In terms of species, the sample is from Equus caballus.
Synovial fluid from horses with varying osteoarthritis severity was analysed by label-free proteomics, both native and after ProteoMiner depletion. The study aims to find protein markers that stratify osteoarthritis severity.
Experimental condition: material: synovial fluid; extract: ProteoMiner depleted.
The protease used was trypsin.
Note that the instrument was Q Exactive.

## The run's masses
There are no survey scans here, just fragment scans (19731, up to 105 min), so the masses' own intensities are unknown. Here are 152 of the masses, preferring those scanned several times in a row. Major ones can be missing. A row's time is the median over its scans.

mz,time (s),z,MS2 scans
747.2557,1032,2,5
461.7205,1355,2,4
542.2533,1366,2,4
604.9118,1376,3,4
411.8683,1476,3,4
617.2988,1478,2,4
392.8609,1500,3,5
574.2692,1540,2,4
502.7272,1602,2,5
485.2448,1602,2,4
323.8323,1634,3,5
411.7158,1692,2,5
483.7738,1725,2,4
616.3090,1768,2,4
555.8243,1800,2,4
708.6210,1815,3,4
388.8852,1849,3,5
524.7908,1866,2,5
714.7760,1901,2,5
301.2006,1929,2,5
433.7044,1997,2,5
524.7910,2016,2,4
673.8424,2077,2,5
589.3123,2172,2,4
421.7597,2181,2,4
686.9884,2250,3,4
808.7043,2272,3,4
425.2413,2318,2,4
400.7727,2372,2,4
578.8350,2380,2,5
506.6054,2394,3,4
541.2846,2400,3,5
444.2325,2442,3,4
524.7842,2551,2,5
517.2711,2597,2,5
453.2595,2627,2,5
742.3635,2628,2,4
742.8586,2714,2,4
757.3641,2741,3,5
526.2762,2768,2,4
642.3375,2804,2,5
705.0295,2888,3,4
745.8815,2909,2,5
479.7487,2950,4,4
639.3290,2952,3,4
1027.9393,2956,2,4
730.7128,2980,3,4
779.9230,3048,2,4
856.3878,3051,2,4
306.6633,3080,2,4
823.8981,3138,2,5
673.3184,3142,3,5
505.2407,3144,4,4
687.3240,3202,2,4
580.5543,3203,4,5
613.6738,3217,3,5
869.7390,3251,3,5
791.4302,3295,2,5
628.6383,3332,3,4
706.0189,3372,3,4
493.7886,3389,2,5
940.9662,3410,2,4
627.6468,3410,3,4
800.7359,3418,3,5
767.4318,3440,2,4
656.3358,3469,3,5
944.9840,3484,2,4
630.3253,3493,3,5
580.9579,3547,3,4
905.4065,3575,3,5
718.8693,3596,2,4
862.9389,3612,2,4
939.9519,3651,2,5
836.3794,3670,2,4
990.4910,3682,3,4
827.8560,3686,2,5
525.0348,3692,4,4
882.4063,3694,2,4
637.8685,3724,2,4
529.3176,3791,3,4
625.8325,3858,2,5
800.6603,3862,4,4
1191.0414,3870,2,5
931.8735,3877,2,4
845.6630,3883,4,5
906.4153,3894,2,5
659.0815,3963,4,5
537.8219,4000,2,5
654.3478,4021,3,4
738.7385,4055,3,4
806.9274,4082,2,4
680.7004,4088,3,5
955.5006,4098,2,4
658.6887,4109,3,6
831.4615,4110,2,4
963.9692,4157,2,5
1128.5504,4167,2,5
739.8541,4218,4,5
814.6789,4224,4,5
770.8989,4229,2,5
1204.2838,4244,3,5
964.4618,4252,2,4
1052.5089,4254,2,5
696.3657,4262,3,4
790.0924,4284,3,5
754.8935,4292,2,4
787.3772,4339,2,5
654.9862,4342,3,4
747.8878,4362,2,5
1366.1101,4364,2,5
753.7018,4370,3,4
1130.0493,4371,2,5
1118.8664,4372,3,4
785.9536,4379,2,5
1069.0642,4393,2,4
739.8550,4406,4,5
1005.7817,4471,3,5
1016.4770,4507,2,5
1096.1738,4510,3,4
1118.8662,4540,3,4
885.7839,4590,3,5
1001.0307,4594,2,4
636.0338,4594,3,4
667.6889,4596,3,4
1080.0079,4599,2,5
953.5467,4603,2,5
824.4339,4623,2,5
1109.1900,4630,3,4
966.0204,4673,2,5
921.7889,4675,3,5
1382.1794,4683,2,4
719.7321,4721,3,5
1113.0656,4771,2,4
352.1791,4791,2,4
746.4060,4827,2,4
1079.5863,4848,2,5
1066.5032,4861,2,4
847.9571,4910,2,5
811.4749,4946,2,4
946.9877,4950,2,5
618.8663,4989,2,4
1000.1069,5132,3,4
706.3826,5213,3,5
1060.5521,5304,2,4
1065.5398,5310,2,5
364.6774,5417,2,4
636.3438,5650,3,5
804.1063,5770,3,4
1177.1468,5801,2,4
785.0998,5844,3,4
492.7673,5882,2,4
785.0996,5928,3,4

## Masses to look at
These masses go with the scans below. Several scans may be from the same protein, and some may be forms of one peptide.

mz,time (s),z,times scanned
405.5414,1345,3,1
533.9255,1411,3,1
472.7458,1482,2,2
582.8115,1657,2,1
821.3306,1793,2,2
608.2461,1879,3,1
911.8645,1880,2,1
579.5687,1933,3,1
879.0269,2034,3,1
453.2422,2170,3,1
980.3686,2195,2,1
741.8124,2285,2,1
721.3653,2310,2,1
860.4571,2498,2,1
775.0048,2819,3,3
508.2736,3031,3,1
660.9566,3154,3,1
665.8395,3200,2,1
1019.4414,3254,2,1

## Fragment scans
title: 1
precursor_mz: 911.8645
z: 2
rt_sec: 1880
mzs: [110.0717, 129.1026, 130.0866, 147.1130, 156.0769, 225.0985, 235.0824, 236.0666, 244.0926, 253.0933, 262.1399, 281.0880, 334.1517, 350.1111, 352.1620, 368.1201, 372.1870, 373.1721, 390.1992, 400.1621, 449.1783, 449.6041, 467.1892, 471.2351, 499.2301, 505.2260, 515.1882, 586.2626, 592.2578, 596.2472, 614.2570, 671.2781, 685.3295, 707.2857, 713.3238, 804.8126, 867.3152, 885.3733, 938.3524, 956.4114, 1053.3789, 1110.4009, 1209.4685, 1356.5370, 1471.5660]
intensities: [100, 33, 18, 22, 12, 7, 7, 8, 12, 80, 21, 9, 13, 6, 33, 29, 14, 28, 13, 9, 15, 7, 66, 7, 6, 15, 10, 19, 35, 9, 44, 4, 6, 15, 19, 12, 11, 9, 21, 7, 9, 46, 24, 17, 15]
Peptide candidates:
1. VDHDFVGDAC[Carbamidomethyl]DSDQDK (0.99)
Peaks accounted for:
immonium H	110.0717
y1-H2O	129.1026
y1-NH3	130.0866
y1	147.1130
DH-CO internal	225.0985
DQ internal	244.0926
DH internal	253.0933
y2	262.1399
b3-H2O	334.1517
b3	352.1620
DHD internal	368.1201
y3-H2O	372.1870
y3-NH3	373.1721
y3	390.1992
HDF internal	400.1621
b4-H2O	449.1783
b4	467.1892
HDFV internal	499.2301
y4	505.2260
DHDF internal	515.1882
a5	586.2626
y5	592.2578
b5-H2O	596.2472
b5	614.2570
a6	685.3295
y6	707.2857
b6	713.3238
y14++	804.8126
y7	867.3152
b8	885.3733
y8	938.3524
b9	956.4114
y9	1053.3789
y10	1110.4009
y11	1209.4685
y12	1356.5370
y13	1471.5660

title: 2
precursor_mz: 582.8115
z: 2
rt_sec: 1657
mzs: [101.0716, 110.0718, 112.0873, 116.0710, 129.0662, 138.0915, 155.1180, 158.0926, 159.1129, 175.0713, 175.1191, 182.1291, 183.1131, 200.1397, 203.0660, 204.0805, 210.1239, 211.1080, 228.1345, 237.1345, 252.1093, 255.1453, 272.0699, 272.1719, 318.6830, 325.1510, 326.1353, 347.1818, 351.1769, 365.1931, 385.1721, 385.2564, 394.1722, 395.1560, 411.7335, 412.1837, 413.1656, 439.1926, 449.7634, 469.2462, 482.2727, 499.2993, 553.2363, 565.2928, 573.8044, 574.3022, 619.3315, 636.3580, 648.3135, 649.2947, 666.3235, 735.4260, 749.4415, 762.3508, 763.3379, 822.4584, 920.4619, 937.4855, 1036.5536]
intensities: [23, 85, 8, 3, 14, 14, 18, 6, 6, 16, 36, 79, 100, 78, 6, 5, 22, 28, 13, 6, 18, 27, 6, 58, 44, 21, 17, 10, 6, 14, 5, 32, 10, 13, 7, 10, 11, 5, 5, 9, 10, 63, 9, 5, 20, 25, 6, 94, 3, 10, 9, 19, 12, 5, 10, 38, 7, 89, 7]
Peptide candidates:
1. QVDSVHNLPR (0.99)
Peaks accounted for:
a1	101.0716
immonium H	110.0718
immonium R-NH3	112.0873
y1-NH3	158.0926
DS-CO internal	175.0713
y1	175.1191
a2	200.1397
DS internal	203.0660
b2-H2O	210.1239
b2-NH3	211.1080
b2	228.1345
VH internal	237.1345
HN internal	252.1093
y2-NH3	255.1453
y2	272.1719
y5++	318.6830
b3-H2O	325.1510
b3-NH3	326.1353
VHN internal	351.1769
HNL internal	365.1931
y3	385.2564
y7++	411.7335
b4-H2O	412.1837
b4-NH3	413.1656
DSVH internal	439.1926
y8++	469.2462
y4-NH3	482.2727
y4	499.2993
p-H2O++	573.8044
p-NH3++	574.3022
y5-NH3	619.3315
y5	636.3580
b6-H2O	648.3135
b6-NH3	649.2947
b6	666.3235
y6	735.4260
b7-H2O	762.3508
b7-NH3	763.3379
y7	822.4584
y8-NH3	920.4619
y8	937.4855
y9	1036.5536

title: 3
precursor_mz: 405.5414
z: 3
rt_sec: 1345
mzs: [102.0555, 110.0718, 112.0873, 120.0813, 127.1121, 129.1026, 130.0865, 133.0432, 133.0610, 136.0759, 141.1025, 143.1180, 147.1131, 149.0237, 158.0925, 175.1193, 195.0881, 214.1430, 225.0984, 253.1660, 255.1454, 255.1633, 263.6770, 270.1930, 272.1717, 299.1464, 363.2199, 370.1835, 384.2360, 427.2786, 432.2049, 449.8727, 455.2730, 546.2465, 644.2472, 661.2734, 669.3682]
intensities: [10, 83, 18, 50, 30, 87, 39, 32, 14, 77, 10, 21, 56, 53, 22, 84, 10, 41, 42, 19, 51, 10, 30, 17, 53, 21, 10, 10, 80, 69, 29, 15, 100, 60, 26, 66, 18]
Peptide candidates:
1. IRNAVDNC[Carbamidomethyl]PR (0.99)
Peaks accounted for:
immonium R-NH3	112.0873
immonium C(cam)	133.0432
y1-NH3	158.0925
y1	175.1193
b2-NH3	253.1660
y2-NH3	255.1454
b2	270.1930
y2	272.1717
b3	384.2360
a4	427.2786
y3	432.2049
b4	455.2730
y4	546.2465
y5-NH3	644.2472
y5	661.2734
b6	669.3682

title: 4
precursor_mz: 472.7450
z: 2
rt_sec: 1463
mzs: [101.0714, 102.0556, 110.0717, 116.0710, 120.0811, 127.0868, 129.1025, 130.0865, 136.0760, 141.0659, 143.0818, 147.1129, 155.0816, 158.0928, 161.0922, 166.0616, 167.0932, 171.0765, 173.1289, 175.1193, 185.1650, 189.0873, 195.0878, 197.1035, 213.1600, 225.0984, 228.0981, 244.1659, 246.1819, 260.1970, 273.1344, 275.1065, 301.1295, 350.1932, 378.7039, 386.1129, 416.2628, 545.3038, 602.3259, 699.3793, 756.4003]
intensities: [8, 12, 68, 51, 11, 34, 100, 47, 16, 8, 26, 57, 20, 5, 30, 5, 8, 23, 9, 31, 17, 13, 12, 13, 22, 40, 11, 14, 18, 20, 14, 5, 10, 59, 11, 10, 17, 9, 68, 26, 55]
Peptide candidates:
1. STGPGEQLR (0.99)
Peaks accounted for:
immonium Q	101.0714
immonium E	102.0556
y1-NH3	158.0928
a2	161.0922
b2-H2O	171.0765
y1	175.1193
b2	189.0873
b3-H2O	228.0981
y6++	350.1932
y7++	378.7039
y3	416.2628
y4	545.3038
y5	602.3259
y6	699.3793
y7	756.4003

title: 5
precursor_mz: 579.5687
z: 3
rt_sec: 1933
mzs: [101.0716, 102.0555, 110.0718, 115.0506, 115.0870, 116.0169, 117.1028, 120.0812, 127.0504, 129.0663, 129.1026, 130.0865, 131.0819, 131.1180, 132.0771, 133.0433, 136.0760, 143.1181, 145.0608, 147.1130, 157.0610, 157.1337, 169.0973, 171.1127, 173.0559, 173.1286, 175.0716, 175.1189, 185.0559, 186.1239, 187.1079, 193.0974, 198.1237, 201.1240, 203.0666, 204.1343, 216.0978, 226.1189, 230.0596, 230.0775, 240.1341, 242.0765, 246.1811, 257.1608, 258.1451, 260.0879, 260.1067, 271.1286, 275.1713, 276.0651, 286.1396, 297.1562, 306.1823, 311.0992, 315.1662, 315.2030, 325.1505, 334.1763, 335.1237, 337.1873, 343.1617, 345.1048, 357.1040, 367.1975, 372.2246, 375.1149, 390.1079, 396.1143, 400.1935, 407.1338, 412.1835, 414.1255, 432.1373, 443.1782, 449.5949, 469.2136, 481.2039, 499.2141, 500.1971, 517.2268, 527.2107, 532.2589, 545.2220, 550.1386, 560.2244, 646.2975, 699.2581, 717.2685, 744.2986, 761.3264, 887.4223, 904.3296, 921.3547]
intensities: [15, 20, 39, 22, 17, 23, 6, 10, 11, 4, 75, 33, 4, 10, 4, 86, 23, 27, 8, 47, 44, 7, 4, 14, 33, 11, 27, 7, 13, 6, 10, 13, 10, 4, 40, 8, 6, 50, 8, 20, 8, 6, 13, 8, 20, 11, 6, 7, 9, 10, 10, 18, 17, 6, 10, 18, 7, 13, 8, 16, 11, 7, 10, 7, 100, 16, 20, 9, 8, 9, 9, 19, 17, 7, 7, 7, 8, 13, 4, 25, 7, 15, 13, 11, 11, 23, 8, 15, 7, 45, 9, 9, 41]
Peptide candidates:
1. SDGDGIGDVC[Carbamidomethyl]DNC[Carbamidomethyl]PQK (0.99)
Peaks accounted for:
immonium Q	101.0716
y1-H2O	129.1026
y1-NH3	130.0865
immonium C(cam)	133.0433
y1	147.1130
a2	175.0716
b2-H2O	185.0559
b2	203.0666
GDG internal	230.0775
b3-H2O	242.0765
y2-H2O	257.1608
y2-NH3	258.1451
b3	260.0879
y2	275.1713
DGI internal	286.1396
GDGI internal	343.1617
DGDG internal	345.1048
b4-H2O	357.1040
y3	372.2246
b4	375.1149
C[Carbamidomethyl]DN internal	390.1079
b5-H2O	414.1255
b5	432.1373
a6	517.2268
b6-H2O	527.2107
y4	532.2589
b6	545.2220
C[Carbamidomethyl]DNC[Carbamidomethyl] internal	550.1386
y5	646.2975
b8-H2O	699.2581
b8	717.2685
y6-NH3	744.2986
y6	761.3264
y7-NH3	904.3296
y7	921.3547

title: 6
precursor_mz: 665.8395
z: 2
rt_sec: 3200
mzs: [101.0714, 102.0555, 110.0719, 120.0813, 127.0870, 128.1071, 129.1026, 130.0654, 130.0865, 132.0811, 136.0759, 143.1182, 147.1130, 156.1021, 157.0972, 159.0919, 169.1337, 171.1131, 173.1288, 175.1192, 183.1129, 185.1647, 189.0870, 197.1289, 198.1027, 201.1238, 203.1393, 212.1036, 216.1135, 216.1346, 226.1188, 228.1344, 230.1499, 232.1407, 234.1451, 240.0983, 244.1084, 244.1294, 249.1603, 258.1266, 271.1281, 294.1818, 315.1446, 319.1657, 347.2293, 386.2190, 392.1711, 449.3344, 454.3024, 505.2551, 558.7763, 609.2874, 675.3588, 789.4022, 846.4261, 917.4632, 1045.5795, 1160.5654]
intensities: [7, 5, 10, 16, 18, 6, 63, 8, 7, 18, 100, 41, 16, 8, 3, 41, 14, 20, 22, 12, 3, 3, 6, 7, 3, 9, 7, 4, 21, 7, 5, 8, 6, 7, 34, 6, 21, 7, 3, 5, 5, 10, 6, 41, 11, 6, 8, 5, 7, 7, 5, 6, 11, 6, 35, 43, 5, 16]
Peptide candidates:
1. AVGWAGNGLLC[Carbamidomethyl]GR (0.99)
Peaks accounted for:
a2	143.1182
immonium W	159.0919
b2	171.1131
y1	175.1192
b3	228.1344
y2	232.1407
GWA internal	315.1446
y3	392.1711
y4	505.2551
y6	675.3588
y7	789.4022
y8	846.4261
y9	917.4632
y11	1160.5654

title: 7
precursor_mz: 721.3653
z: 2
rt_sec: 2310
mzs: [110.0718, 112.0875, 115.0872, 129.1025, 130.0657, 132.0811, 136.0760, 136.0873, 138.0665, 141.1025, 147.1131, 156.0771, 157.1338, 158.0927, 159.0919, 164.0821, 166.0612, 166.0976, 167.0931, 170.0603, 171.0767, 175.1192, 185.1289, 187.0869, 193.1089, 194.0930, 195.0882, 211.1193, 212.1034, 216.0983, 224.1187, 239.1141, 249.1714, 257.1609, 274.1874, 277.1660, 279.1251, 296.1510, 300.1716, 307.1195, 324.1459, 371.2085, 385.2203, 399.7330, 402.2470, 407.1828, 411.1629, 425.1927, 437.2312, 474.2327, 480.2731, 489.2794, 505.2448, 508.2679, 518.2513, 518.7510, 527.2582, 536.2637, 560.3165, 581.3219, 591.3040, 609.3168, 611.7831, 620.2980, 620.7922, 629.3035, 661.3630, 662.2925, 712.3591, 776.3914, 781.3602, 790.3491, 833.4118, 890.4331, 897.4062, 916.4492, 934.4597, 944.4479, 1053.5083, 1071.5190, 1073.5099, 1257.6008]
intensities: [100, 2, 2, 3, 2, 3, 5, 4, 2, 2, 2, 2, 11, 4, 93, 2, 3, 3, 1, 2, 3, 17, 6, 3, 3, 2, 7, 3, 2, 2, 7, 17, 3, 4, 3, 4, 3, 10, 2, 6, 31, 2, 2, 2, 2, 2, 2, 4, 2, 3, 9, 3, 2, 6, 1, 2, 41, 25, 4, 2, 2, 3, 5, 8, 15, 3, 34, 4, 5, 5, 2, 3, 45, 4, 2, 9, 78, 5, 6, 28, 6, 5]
Peptide candidates:
1. ALWHTGDTASQVR (0.99)
Peaks accounted for:
immonium H	110.0718
immonium R-NH3	112.0875
a2	157.1338
y1-NH3	158.0927
immonium W	159.0919
y1	175.1192
b2	185.1289
HT-CO internal	211.1193
SQ internal	216.0983
HT internal	239.1141
y2-NH3	257.1609
y2	274.1874
WH-CO internal	296.1510
LW internal	300.1716
WH internal	324.1459
b3	371.2085
y3-NH3	385.2203
y3	402.2470
WHT-H2O internal	407.1828
HTGD internal	411.1629
WHT internal	425.1927
LWH internal	437.2312
a4	480.2731
y4	489.2794
b4	508.2679
y10-H2O++	527.2582
y10++	536.2637
y5	560.3165
a5	581.3219
b5-H2O	591.3040
b5	609.3168
y11-H2O++	620.2980
y11-NH3++	620.7922
y11++	629.3035
y6	661.3630
p-H2O++	712.3591
y7	776.3914
b7	781.3602
y8	833.4118
y9-H2O	916.4492
y9	934.4597
y10-H2O	1053.5083
y10	1071.5190
y11	1257.6008

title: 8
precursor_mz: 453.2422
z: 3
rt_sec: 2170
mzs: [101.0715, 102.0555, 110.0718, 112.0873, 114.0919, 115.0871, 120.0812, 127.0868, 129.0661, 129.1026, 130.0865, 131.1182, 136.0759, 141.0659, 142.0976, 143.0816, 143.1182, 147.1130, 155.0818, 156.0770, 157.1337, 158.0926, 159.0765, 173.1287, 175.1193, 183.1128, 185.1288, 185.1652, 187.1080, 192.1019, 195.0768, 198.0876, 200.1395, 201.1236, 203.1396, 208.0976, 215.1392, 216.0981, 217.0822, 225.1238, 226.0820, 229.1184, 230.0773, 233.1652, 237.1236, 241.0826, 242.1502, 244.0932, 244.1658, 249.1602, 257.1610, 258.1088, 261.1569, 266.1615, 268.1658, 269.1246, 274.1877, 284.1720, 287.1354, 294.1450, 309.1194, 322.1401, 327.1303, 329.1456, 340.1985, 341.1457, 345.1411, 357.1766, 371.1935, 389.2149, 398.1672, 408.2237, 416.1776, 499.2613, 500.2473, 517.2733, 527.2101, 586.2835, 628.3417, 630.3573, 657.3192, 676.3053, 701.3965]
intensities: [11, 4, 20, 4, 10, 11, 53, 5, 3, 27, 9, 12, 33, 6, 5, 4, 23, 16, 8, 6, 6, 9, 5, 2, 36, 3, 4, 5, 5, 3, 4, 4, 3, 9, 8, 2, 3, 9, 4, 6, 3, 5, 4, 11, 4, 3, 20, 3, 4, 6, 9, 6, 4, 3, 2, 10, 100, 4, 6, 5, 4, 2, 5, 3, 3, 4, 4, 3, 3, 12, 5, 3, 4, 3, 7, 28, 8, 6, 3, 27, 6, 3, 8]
Peptide candidates:
1. LQETNAALQDVR (0.99)
Peaks accounted for:
immonium Q	101.0715
immonium E	102.0555
immonium R-NH3	112.0873
y1-NH3	158.0926
y1	175.1193
b2-NH3	225.1238
b2	242.1502
y2-NH3	257.1610
TNA-H2O internal	269.1246
y2	274.1877
TNA internal	287.1354
ETN-H2O internal	327.1303
ETN internal	345.1411
LQD internal	357.1766
b3	371.1935
y3	389.2149
ETNA internal	416.1776
y4-H2O	499.2613
y4-NH3	500.2473
y4	517.2733
b5	586.2835
y5	630.3573
b6	657.3192
y6	701.3965

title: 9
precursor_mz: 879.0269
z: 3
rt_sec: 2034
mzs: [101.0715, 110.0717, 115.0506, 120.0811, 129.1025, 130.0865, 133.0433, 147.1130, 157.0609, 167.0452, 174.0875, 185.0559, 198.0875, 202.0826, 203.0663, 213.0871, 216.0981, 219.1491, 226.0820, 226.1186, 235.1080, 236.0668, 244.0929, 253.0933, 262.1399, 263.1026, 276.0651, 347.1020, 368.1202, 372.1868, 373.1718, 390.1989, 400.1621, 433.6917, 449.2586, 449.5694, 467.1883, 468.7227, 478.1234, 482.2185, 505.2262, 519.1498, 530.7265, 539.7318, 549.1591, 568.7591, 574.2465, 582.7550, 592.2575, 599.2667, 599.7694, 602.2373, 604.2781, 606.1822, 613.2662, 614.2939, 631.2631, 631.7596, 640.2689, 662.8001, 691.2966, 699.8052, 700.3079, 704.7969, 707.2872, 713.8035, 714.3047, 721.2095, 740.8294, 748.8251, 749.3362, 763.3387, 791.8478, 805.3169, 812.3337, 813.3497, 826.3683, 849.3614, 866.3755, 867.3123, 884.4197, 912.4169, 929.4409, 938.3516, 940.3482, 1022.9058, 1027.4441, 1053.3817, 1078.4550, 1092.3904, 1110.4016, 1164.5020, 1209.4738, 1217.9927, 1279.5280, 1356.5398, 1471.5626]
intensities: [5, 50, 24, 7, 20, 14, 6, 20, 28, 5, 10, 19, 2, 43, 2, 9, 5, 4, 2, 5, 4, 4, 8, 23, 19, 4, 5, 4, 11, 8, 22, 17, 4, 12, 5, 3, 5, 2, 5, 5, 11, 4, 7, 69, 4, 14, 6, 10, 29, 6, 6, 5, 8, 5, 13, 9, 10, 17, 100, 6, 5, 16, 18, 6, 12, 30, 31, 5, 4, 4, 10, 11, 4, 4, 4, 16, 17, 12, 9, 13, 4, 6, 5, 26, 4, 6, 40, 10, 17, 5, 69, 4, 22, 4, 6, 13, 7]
Compared with scan 1, this peptide measures about 812.34 Da heavier. The peaks in common include scan 1's y6, y7, y8, y9, y10, y11, y12 and y13. Shifted by that mass: that scan's b3 to 1164.5020 (b10 here), b4 to 1279.5280 (b11 here).
Peptide candidates:
1. SNPDQRDVDHDFVGDAC[Carbamidomethyl]DSDQDK (0.99)
Peaks accounted for:
immonium Q	101.0715
immonium H	110.0717
immonium F	120.0811
y1-H2O	129.1025
y1-NH3	130.0865
immonium C(cam)	133.0433
y1	147.1130
a2	174.0875
b2-NH3	185.0559
b2	202.0826
DS internal	203.0663
PD internal	213.0871
DQ-CO internal	216.0981
DF-CO internal	235.1080
DQ internal	244.0929
DH internal	253.0933
y2	262.1399
DF internal	263.1026
C[Carbamidomethyl]D internal	276.0651
DAC[Carbamidomethyl] internal	347.1020
DHD internal	368.1202
y3-H2O	372.1868
y3-NH3	373.1718
y3	390.1989
HDF internal	400.1621
DVDH internal	467.1883
C[Carbamidomethyl]DSD internal	478.1234
y4	505.2262
y5-H2O	574.2465
b10++	582.7550
y5	592.2575
b11-H2O++	631.2631
b11-NH3++	631.7596
b11++	640.2689
b12-H2O++	704.7969
y6	707.2872
b12++	713.8035
b12++ 13C	714.3047
b13++	763.3387
b14++	791.8478
b7	813.3497
b15++	849.3614
y7	867.3123
a8	884.4197
b8	912.4169
y8	938.3516
b9	1027.4441
y9	1053.3817
y10-H2O	1092.3904
y10	1110.4016
b10	1164.5020
y11	1209.4738
b11	1279.5280
y12	1356.5398
y13	1471.5626

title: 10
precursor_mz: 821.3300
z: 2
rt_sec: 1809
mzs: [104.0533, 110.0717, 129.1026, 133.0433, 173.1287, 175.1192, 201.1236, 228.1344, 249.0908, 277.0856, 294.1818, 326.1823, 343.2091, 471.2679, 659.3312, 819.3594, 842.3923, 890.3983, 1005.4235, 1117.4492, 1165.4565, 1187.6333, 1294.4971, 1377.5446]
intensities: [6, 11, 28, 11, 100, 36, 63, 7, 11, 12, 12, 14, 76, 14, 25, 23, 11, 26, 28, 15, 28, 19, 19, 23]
Peptide candidates:
1. TVM[Oxidation]EC[Carbamidomethyl]DAC[Carbamidomethyl]GMQPAR (0.99)
Peaks accounted for:
immonium M	104.0533
immonium C(cam)	133.0433
a2	173.1287
y1	175.1192
b2	201.1236
M[Oxidation]E-CO internal	249.0908
M[Oxidation]E internal	277.0856
y3-NH3	326.1823
y3	343.2091
y4	471.2679
y6	659.3312
y7	819.3594
y8	890.3983
y9	1005.4235
y10	1165.4565
y11	1294.4971
y12-CH4SO	1377.5446

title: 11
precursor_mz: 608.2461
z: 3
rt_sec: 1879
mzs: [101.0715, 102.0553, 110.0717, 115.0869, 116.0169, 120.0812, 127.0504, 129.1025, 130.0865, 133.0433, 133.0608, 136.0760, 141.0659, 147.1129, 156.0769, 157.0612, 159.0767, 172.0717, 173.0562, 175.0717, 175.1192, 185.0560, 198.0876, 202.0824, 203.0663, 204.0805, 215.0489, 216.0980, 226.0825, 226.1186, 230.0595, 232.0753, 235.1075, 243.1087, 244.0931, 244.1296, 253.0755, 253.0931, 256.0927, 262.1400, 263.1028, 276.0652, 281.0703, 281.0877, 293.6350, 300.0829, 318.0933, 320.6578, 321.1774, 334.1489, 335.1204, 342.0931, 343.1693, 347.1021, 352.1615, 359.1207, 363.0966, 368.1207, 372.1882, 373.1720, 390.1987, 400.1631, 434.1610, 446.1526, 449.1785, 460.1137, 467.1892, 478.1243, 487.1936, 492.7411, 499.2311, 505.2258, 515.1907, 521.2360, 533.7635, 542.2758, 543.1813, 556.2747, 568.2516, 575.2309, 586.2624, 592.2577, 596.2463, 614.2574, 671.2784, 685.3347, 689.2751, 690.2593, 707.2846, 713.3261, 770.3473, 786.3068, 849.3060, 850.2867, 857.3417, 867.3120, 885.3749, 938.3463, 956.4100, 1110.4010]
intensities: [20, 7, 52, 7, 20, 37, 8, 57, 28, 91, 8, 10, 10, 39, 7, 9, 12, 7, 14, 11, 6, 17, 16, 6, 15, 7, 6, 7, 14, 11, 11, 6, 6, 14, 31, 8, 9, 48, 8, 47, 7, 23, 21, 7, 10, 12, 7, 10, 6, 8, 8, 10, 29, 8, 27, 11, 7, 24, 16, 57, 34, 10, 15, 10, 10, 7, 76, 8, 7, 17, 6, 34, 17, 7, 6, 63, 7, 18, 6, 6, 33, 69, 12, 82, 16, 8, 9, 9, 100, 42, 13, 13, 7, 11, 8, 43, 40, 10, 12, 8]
Same neutral mass as scan 1, in a different charge state and at about the same time. The peaks in common include scan 1's y2, y3, y4, y5, y6, y7, y8 and y10.
Peptide candidates:
1. VDHDFVGDAC[Carbamidomethyl]DSDQDK (0.99)
Peaks accounted for:
immonium Q	101.0715
immonium H	110.0717
immonium F	120.0812
y1-H2O	129.1025
y1-NH3	130.0865
immonium C(cam)	133.0433
y1	147.1129
GD internal	173.0562
DS-CO internal	175.0717
DS-H2O internal	185.0560
DS internal	203.0663
AC[Carbamidomethyl]-CO internal	204.0805
DQ-CO internal	216.0980
AC[Carbamidomethyl] internal	232.0753
DF-CO internal	235.1075
DQ internal	244.0931
y2-H2O	244.1296
DH internal	253.0931
y2	262.1400
DF internal	263.1028
C[Carbamidomethyl]D internal	276.0652
DSD-H2O internal	300.0829
DSD internal	318.0933
b3-H2O	334.1489
DAC[Carbamidomethyl] internal	347.1021
b3	352.1615
DQD internal	359.1207
C[Carbamidomethyl]DS internal	363.0966
DHD internal	368.1207
y3-H2O	372.1882
y3-NH3	373.1720
y3	390.1987
HDF internal	400.1631
y7++	434.1610
DSDQ internal	446.1526
b4-H2O	449.1785
b4	467.1892
C[Carbamidomethyl]DSD internal	478.1243
HDFV internal	499.2311
y4	505.2258
DHDF internal	515.1907
y5-NH3	575.2309
a5	586.2624
y5	592.2577
b5-H2O	596.2463
b5	614.2574
a6	685.3347
y6-H2O	689.2751
y6-NH3	690.2593
y6	707.2846
b6	713.3261
b7	770.3473
y7-H2O	849.3060
y7-NH3	850.2867
y7	867.3120
b8	885.3749
y8	938.3463
b9	956.4100
y10	1110.4010

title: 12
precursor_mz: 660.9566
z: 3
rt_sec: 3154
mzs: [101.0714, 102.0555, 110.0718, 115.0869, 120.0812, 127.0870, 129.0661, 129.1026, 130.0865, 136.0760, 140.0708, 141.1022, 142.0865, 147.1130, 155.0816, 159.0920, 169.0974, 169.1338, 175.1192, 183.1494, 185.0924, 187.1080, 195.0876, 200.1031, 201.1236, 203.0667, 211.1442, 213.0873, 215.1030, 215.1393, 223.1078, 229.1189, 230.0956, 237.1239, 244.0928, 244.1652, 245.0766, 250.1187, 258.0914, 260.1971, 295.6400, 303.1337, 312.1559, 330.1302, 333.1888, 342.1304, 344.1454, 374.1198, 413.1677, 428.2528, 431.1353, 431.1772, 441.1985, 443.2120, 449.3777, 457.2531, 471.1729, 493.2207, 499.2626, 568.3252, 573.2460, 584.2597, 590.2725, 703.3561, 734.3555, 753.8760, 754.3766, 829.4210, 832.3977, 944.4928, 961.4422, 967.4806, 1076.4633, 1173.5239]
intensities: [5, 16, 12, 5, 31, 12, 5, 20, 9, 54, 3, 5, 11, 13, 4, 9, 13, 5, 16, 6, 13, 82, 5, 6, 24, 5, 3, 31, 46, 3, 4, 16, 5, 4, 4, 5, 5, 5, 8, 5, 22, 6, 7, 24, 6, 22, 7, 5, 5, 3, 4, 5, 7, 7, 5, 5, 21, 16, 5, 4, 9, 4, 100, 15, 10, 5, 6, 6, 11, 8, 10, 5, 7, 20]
Peptide candidates:
1. DVDIDSYPDEELPC[Carbamidomethyl]SAR (0.99)
Peaks accounted for:
immonium E	102.0555
immonium Y	136.0760
y1	175.1192
LP-CO internal	183.1494
PD-CO internal	185.0924
a2	187.1080
DI-CO internal	201.1236
DS internal	203.0667
LP internal	211.1442
PD internal	213.0873
b2	215.1030
DI internal	229.1189
PC[Carbamidomethyl]-CO internal	230.0956
DE internal	245.0766
PC[Carbamidomethyl] internal	258.0914
y5++	295.6400
b3	330.1302
y3	333.1888
PDE internal	342.1304
DID internal	344.1454
DEE internal	374.1198
DIDS internal	431.1772
b4	443.2120
PDEE internal	471.1729
y4	493.2207
y5-NH3	573.2460
PDEEL internal	584.2597
y5	590.2725
y6	703.3561
y7	832.3977
y8	961.4422
y9	1076.4633
y10	1173.5239

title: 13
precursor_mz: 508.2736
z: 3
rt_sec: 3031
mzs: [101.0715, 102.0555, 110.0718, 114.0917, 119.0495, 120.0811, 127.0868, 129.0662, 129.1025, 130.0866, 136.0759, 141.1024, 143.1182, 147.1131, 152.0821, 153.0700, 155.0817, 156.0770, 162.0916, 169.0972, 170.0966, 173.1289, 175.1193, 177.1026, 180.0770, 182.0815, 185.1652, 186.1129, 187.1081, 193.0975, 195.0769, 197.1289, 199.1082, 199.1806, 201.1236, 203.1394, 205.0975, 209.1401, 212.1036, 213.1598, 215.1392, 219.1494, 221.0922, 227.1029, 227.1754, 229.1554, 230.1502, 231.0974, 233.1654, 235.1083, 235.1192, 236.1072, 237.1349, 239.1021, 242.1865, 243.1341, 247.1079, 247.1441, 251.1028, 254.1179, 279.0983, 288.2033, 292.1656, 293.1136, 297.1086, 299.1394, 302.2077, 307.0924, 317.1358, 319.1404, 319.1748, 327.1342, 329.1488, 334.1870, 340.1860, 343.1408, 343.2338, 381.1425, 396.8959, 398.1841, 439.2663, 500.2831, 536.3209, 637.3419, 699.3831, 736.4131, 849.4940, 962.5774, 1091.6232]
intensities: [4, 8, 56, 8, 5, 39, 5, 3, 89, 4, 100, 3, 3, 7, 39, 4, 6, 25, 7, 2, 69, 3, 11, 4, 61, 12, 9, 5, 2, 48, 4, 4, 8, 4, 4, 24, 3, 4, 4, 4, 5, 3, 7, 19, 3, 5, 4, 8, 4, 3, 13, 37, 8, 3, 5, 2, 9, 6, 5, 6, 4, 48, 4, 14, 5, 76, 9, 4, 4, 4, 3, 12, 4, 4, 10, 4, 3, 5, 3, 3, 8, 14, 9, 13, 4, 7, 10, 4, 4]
Peptide candidates:
1. GYNPEILVHPDLR (0.99)
Peaks accounted for:
immonium E	102.0555
immonium H	110.0718
immonium Y	136.0759
y1	175.1193
a2	193.0975
b2	221.0922
y2	288.2033
y5++	319.1748
VHP internal	334.1870
PEI internal	340.1860
y10+++	396.8959
y4	500.2831
y5	637.3419
y6	736.4131
y7	849.4940
y8	962.5774
y9	1091.6232

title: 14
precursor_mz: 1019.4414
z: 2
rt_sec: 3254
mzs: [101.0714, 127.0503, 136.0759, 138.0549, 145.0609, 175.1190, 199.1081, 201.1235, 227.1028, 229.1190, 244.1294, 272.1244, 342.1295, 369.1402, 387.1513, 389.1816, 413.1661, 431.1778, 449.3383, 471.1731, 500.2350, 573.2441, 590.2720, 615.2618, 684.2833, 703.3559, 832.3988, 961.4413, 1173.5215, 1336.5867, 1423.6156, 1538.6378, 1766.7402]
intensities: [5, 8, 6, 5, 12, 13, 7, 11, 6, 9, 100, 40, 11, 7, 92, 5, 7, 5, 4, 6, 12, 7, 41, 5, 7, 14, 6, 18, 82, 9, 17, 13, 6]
Relative to scan 12, this peptide measures about 57.02 Da heavier. Shared peaks include scan 12's y1, y5, y6, y7, y8 and y10. Moved by the same mass: that scan's b2 to 272.1244, b3 to 387.1513, b4 to 500.2350.
Peptide candidates:
1. [Carbamidomethyl]-DVDIDSYPDEELPC[Carbamidomethyl]SAR (0.65)
2. D[Carbamidomethyl]VDIDSYPDEELPC[Carbamidomethyl]SAR (0.05)
Peaks accounted for, taking the likeliest candidate:
immonium Y	136.0759
a1	145.0609
y1	175.1190
DI-CO internal	201.1235
DI internal	229.1190
a2	244.1294
b2	272.1244
PDE internal	342.1295
b3-H2O	369.1402
b3	387.1513
DIDS internal	431.1778
PDEE internal	471.1731
b4	500.2350
y5-NH3	573.2441
y5	590.2720
b5	615.2618
b6-H2O	684.2833
y6	703.3559
y7	832.3988
y8	961.4413
y10	1173.5215
y11	1336.5867
y12	1423.6156
y13	1538.6378
y15	1766.7402

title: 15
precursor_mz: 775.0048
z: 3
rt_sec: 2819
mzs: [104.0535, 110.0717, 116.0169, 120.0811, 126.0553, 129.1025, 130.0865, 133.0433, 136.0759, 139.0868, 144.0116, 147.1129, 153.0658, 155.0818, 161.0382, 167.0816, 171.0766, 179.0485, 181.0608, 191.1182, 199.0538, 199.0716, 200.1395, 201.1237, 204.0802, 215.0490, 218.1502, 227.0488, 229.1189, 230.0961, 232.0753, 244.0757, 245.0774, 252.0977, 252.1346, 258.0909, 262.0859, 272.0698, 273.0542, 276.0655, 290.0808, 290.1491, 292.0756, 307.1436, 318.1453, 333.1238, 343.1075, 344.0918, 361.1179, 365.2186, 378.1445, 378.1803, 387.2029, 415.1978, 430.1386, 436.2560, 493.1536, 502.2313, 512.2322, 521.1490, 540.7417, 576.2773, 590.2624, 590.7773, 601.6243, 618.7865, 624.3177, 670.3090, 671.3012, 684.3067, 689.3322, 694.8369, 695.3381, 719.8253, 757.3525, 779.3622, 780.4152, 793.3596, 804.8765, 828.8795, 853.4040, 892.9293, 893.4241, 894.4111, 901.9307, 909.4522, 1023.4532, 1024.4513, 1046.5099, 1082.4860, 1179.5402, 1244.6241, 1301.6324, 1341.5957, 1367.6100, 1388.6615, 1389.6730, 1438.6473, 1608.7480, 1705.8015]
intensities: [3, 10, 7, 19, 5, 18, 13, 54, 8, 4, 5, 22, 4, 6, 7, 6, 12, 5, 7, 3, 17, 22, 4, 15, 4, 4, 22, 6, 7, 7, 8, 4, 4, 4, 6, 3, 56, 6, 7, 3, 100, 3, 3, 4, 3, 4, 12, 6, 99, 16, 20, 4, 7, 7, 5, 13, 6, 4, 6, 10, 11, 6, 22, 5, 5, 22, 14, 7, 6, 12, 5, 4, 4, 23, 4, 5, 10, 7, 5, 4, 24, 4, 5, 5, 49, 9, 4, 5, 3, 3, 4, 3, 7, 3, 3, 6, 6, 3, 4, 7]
Peptide candidates:
1. C[Carbamidomethyl]EAC[Carbamidomethyl]PPGYSGPTHEGVGMAFAK (0.99)
Peaks accounted for:
immonium M	104.0535
immonium H	110.0717
immonium F	120.0811
y1-H2O	129.1025
y1-NH3	130.0865
a1	133.0433
immonium Y	136.0759
y1	147.1129
PG internal	155.0818
y2-H2O	200.1395
y2-NH3	201.1237
AC[Carbamidomethyl]-CO internal	204.0802
y2	218.1502
C[Carbamidomethyl]P-CO internal	230.0961
AC[Carbamidomethyl] internal	232.0753
PPG internal	252.1346
C[Carbamidomethyl]P internal	258.0909
a2	262.0859
b2-H2O	272.0698
b2	290.0808
AFA internal	290.1491
PGY internal	318.1453
a3	333.1238
b3-H2O	343.1075
b3	361.1179
y3	365.2186
PPGY internal	415.1978
y4	436.2560
a4	493.1536
PPGYS internal	502.2313
b4	521.1490
y6	624.3177
y14++	694.8369
y14++ 13C	695.3381
y8	780.4152
y16++	804.8765
y17++	853.4040
y18-H2O++	892.9293
y18-NH3++	893.4241
y18++	901.9307
y9	909.4522
y10	1046.5099
y13	1301.6324
y14	1388.6615
y14 13C	1389.6730
y16	1608.7480
y17	1705.8015

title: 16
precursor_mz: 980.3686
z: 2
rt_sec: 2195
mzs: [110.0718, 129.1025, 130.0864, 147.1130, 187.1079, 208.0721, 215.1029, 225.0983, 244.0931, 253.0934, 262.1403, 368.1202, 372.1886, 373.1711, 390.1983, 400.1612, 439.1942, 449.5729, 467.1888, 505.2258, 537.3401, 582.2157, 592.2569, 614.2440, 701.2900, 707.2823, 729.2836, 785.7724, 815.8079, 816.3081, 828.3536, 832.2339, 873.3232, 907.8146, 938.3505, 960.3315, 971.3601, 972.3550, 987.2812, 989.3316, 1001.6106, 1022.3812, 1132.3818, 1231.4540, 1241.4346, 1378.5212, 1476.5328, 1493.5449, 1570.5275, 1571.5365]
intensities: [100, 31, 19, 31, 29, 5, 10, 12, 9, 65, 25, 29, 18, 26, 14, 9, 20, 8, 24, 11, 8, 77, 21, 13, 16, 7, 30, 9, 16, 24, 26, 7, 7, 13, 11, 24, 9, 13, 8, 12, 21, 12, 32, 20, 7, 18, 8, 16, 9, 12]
Relative to scan 11, the neutral mass is about 137.01 Da heavier. Recurring here: scan 11's y1, y2, y3, y4, y5, y6 and y8. Moved by the same mass: that scan's b8 to 1022.3812 (b9 here).
Peptide candidates:
1. DVDHDFVGDAC[Carbamidomethyl]DSDQDK with a sodium ion in place of a proton (+21.982 Da); the site is not settled (0.90)
Peaks accounted for:
immonium H	110.0718
y1-H2O	129.1025
y1-NH3	130.0864
y1	147.1130
a2	187.1079
b2	215.1029
DH-CO internal	225.0983
DQ internal	244.0931
DH internal	253.0934
y2	262.1403
DHD internal	368.1202
y3-H2O	372.1886
y3-NH3	373.1711
y3	390.1983
HDF internal	400.1612
a4	439.1942
b4	467.1888
y4	505.2258
b5	582.2157
y5	592.2569
a6	701.2900
y6	707.2823
b6	729.2836
b14++	785.7724
y14++	815.8079
y14++ 13C	816.3081
b7	828.3536
y15++	873.3232
y8	938.3505
p-H2O++	971.3601
b9	1022.3812
y10	1132.3818
y11	1231.4540
y12	1378.5212
y13-NH3	1476.5328
y13	1493.5449
b14	1570.5275
b14 13C	1571.5365

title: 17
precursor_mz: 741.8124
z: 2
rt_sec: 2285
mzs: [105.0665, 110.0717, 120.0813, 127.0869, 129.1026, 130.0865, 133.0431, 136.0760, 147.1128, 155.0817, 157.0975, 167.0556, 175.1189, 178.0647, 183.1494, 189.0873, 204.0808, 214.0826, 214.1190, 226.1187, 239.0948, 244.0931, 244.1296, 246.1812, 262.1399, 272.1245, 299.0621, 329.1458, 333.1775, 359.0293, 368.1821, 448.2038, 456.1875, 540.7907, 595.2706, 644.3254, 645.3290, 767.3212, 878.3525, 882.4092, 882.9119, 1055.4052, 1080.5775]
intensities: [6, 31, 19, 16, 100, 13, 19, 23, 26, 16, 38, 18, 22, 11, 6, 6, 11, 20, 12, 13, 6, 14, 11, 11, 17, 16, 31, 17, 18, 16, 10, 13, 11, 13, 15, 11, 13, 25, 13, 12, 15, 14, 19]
Peptide candidates:
1. GVGDVC[Carbamidomethyl]QGDFDADK (0.99)
Peaks accounted for:
immonium F	120.0813
a2	129.1026
y1-NH3	130.0865
immonium C(cam)	133.0431
y1	147.1128
b2	157.0975
b3	214.1190
y2-H2O	244.1296
y2	262.1399
VGD internal	272.1245
b4	329.1458
y3	333.1775
y4	448.2038
y5	595.2706
y7	767.3212
y8-NH3	878.3525
y9	1055.4052

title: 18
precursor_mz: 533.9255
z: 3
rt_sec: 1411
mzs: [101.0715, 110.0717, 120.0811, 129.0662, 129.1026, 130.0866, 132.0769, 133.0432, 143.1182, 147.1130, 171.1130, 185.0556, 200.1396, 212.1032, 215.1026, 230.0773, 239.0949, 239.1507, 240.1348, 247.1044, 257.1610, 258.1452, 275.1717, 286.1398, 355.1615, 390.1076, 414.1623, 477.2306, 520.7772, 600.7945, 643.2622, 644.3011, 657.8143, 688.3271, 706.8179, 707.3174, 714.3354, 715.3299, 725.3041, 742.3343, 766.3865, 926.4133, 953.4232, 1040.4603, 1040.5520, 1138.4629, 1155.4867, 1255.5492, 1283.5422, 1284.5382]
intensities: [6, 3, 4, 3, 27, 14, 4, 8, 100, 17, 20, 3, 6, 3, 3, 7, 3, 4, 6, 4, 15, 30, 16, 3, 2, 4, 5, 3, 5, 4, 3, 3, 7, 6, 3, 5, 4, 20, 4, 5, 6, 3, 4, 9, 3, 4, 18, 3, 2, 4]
Peptide candidates:
1. AVDNC[Carbamidomethyl]PRVPNSDQK (0.99)
Peaks accounted for:
immonium Q	101.0715
y1-H2O	129.1026
y1-NH3	130.0866
immonium C(cam)	133.0432
a2	143.1182
y1	147.1130
b2	171.1130
PN internal	212.1032
VD internal	215.1026
DN internal	230.0773
y2-H2O	257.1610
a3	258.1452
y2	275.1717
b3	286.1398
DNC[Carbamidomethyl] internal	390.1076
PNSD internal	414.1623
y4	477.2306
y9++	520.7772
y10++	600.7945
y11++	657.8143
y6	688.3271
y12-NH3++	706.8179
y12++	715.3299
y9	1040.5520

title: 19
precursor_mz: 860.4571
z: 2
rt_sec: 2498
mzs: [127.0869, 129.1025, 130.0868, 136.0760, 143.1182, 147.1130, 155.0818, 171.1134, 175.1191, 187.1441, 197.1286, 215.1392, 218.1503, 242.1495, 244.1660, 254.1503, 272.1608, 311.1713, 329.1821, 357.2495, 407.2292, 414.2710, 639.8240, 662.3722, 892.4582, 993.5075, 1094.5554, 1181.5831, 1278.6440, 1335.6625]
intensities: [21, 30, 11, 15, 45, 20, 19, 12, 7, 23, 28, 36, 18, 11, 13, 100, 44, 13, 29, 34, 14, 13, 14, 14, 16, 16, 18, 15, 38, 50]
Peptide candidates:
1. ITGIGPSTTTETETIAK (0.99)
Peaks accounted for:
GP-CO internal	127.0869
y1-H2O	129.1025
y1-NH3	130.0868
GI-CO internal	143.1182
y1	147.1130
GP internal	155.0818
GI internal	171.1134
a2	187.1441
b2-H2O	197.1286
b2	215.1392
y2	218.1503
a3	244.1660
b3-H2O	254.1503
b3	272.1608
TGIG internal	329.1821
y4-H2O	414.2710
y12++	639.8240
y6	662.3722
y8	892.4582
y9	993.5075
y10	1094.5554
y11	1181.5831
y12	1278.6440
y13	1335.6625

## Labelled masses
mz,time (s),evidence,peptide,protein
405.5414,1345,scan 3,IRNAVDNC[Carbamidomethyl]PR,COMP
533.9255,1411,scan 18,AVDNC[Carbamidomethyl]PRVPNSDQK,COMP
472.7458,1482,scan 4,STGPGEQLR,COMP
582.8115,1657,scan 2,QVDSVHNLPR,THBS4
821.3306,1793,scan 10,TVM[Oxidation]EC[Carbamidomethyl]DAC[Carbamidomethyl]GMQPAR,COMP
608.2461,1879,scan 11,VDHDFVGDAC[Carbamidomethyl]DSDQDK,COMP
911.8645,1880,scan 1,VDHDFVGDAC[Carbamidomethyl]DSDQDK,COMP
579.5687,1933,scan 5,SDGDGIGDVC[Carbamidomethyl]DNC[Carbamidomethyl]PQK,COMP
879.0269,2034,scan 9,SNPDQRDVDHDFVGDAC[Carbamidomethyl]DSDQDK,COMP
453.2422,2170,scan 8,LQETNAALQDVR,COMP
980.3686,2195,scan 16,DVDHDFVGDAC[Carbamidomethyl]DSDQDK with a sodium ion in place of a proton (+21.982 Da); the site is not settled,COMP
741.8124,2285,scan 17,GVGDVC[Carbamidomethyl]QGDFDADK,COMP
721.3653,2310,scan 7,ALWHTGDTASQVR,COMP
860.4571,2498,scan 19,ITGIGPSTTTETETIAK,VPS26A
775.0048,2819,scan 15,C[Carbamidomethyl]EAC[Carbamidomethyl]PPGYSGPTHEGVGMAFAK,COMP
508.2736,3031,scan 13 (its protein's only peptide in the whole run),GYNPEILVHPDLR,NFKB1 (rests on one peptide)
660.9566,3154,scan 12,DVDIDSYPDEELPC[Carbamidomethyl]SAR,THBS4
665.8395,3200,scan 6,AVGWAGNGLLC[Carbamidomethyl]GR,COMP
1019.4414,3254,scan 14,[Carbamidomethyl]-DVDIDSYPDEELPC[Carbamidomethyl]SAR (uncertain),"THBS4, if the peptide is right"

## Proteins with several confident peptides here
- Scans 1, 3, 4, 5, 6, 7, 8, 9, 10, 11, 15, 16, 17 and 18: 13 peptides of Cartilage oligomeric matrix protein (COMP, F6U3D3). These scans cover residues 43-54, 70-83, 155-176, 260-272, 384-400, 402-440, 503-516, 647-655 and 657-669 of its 761 residues.
- Scans 2 and 12: 2 peptides of Thrombospondin-4 (THBS4, F7E0P3). These scans cover residues 149-158 and 464-480 of its 961 residues. Scan 14 may belong here too.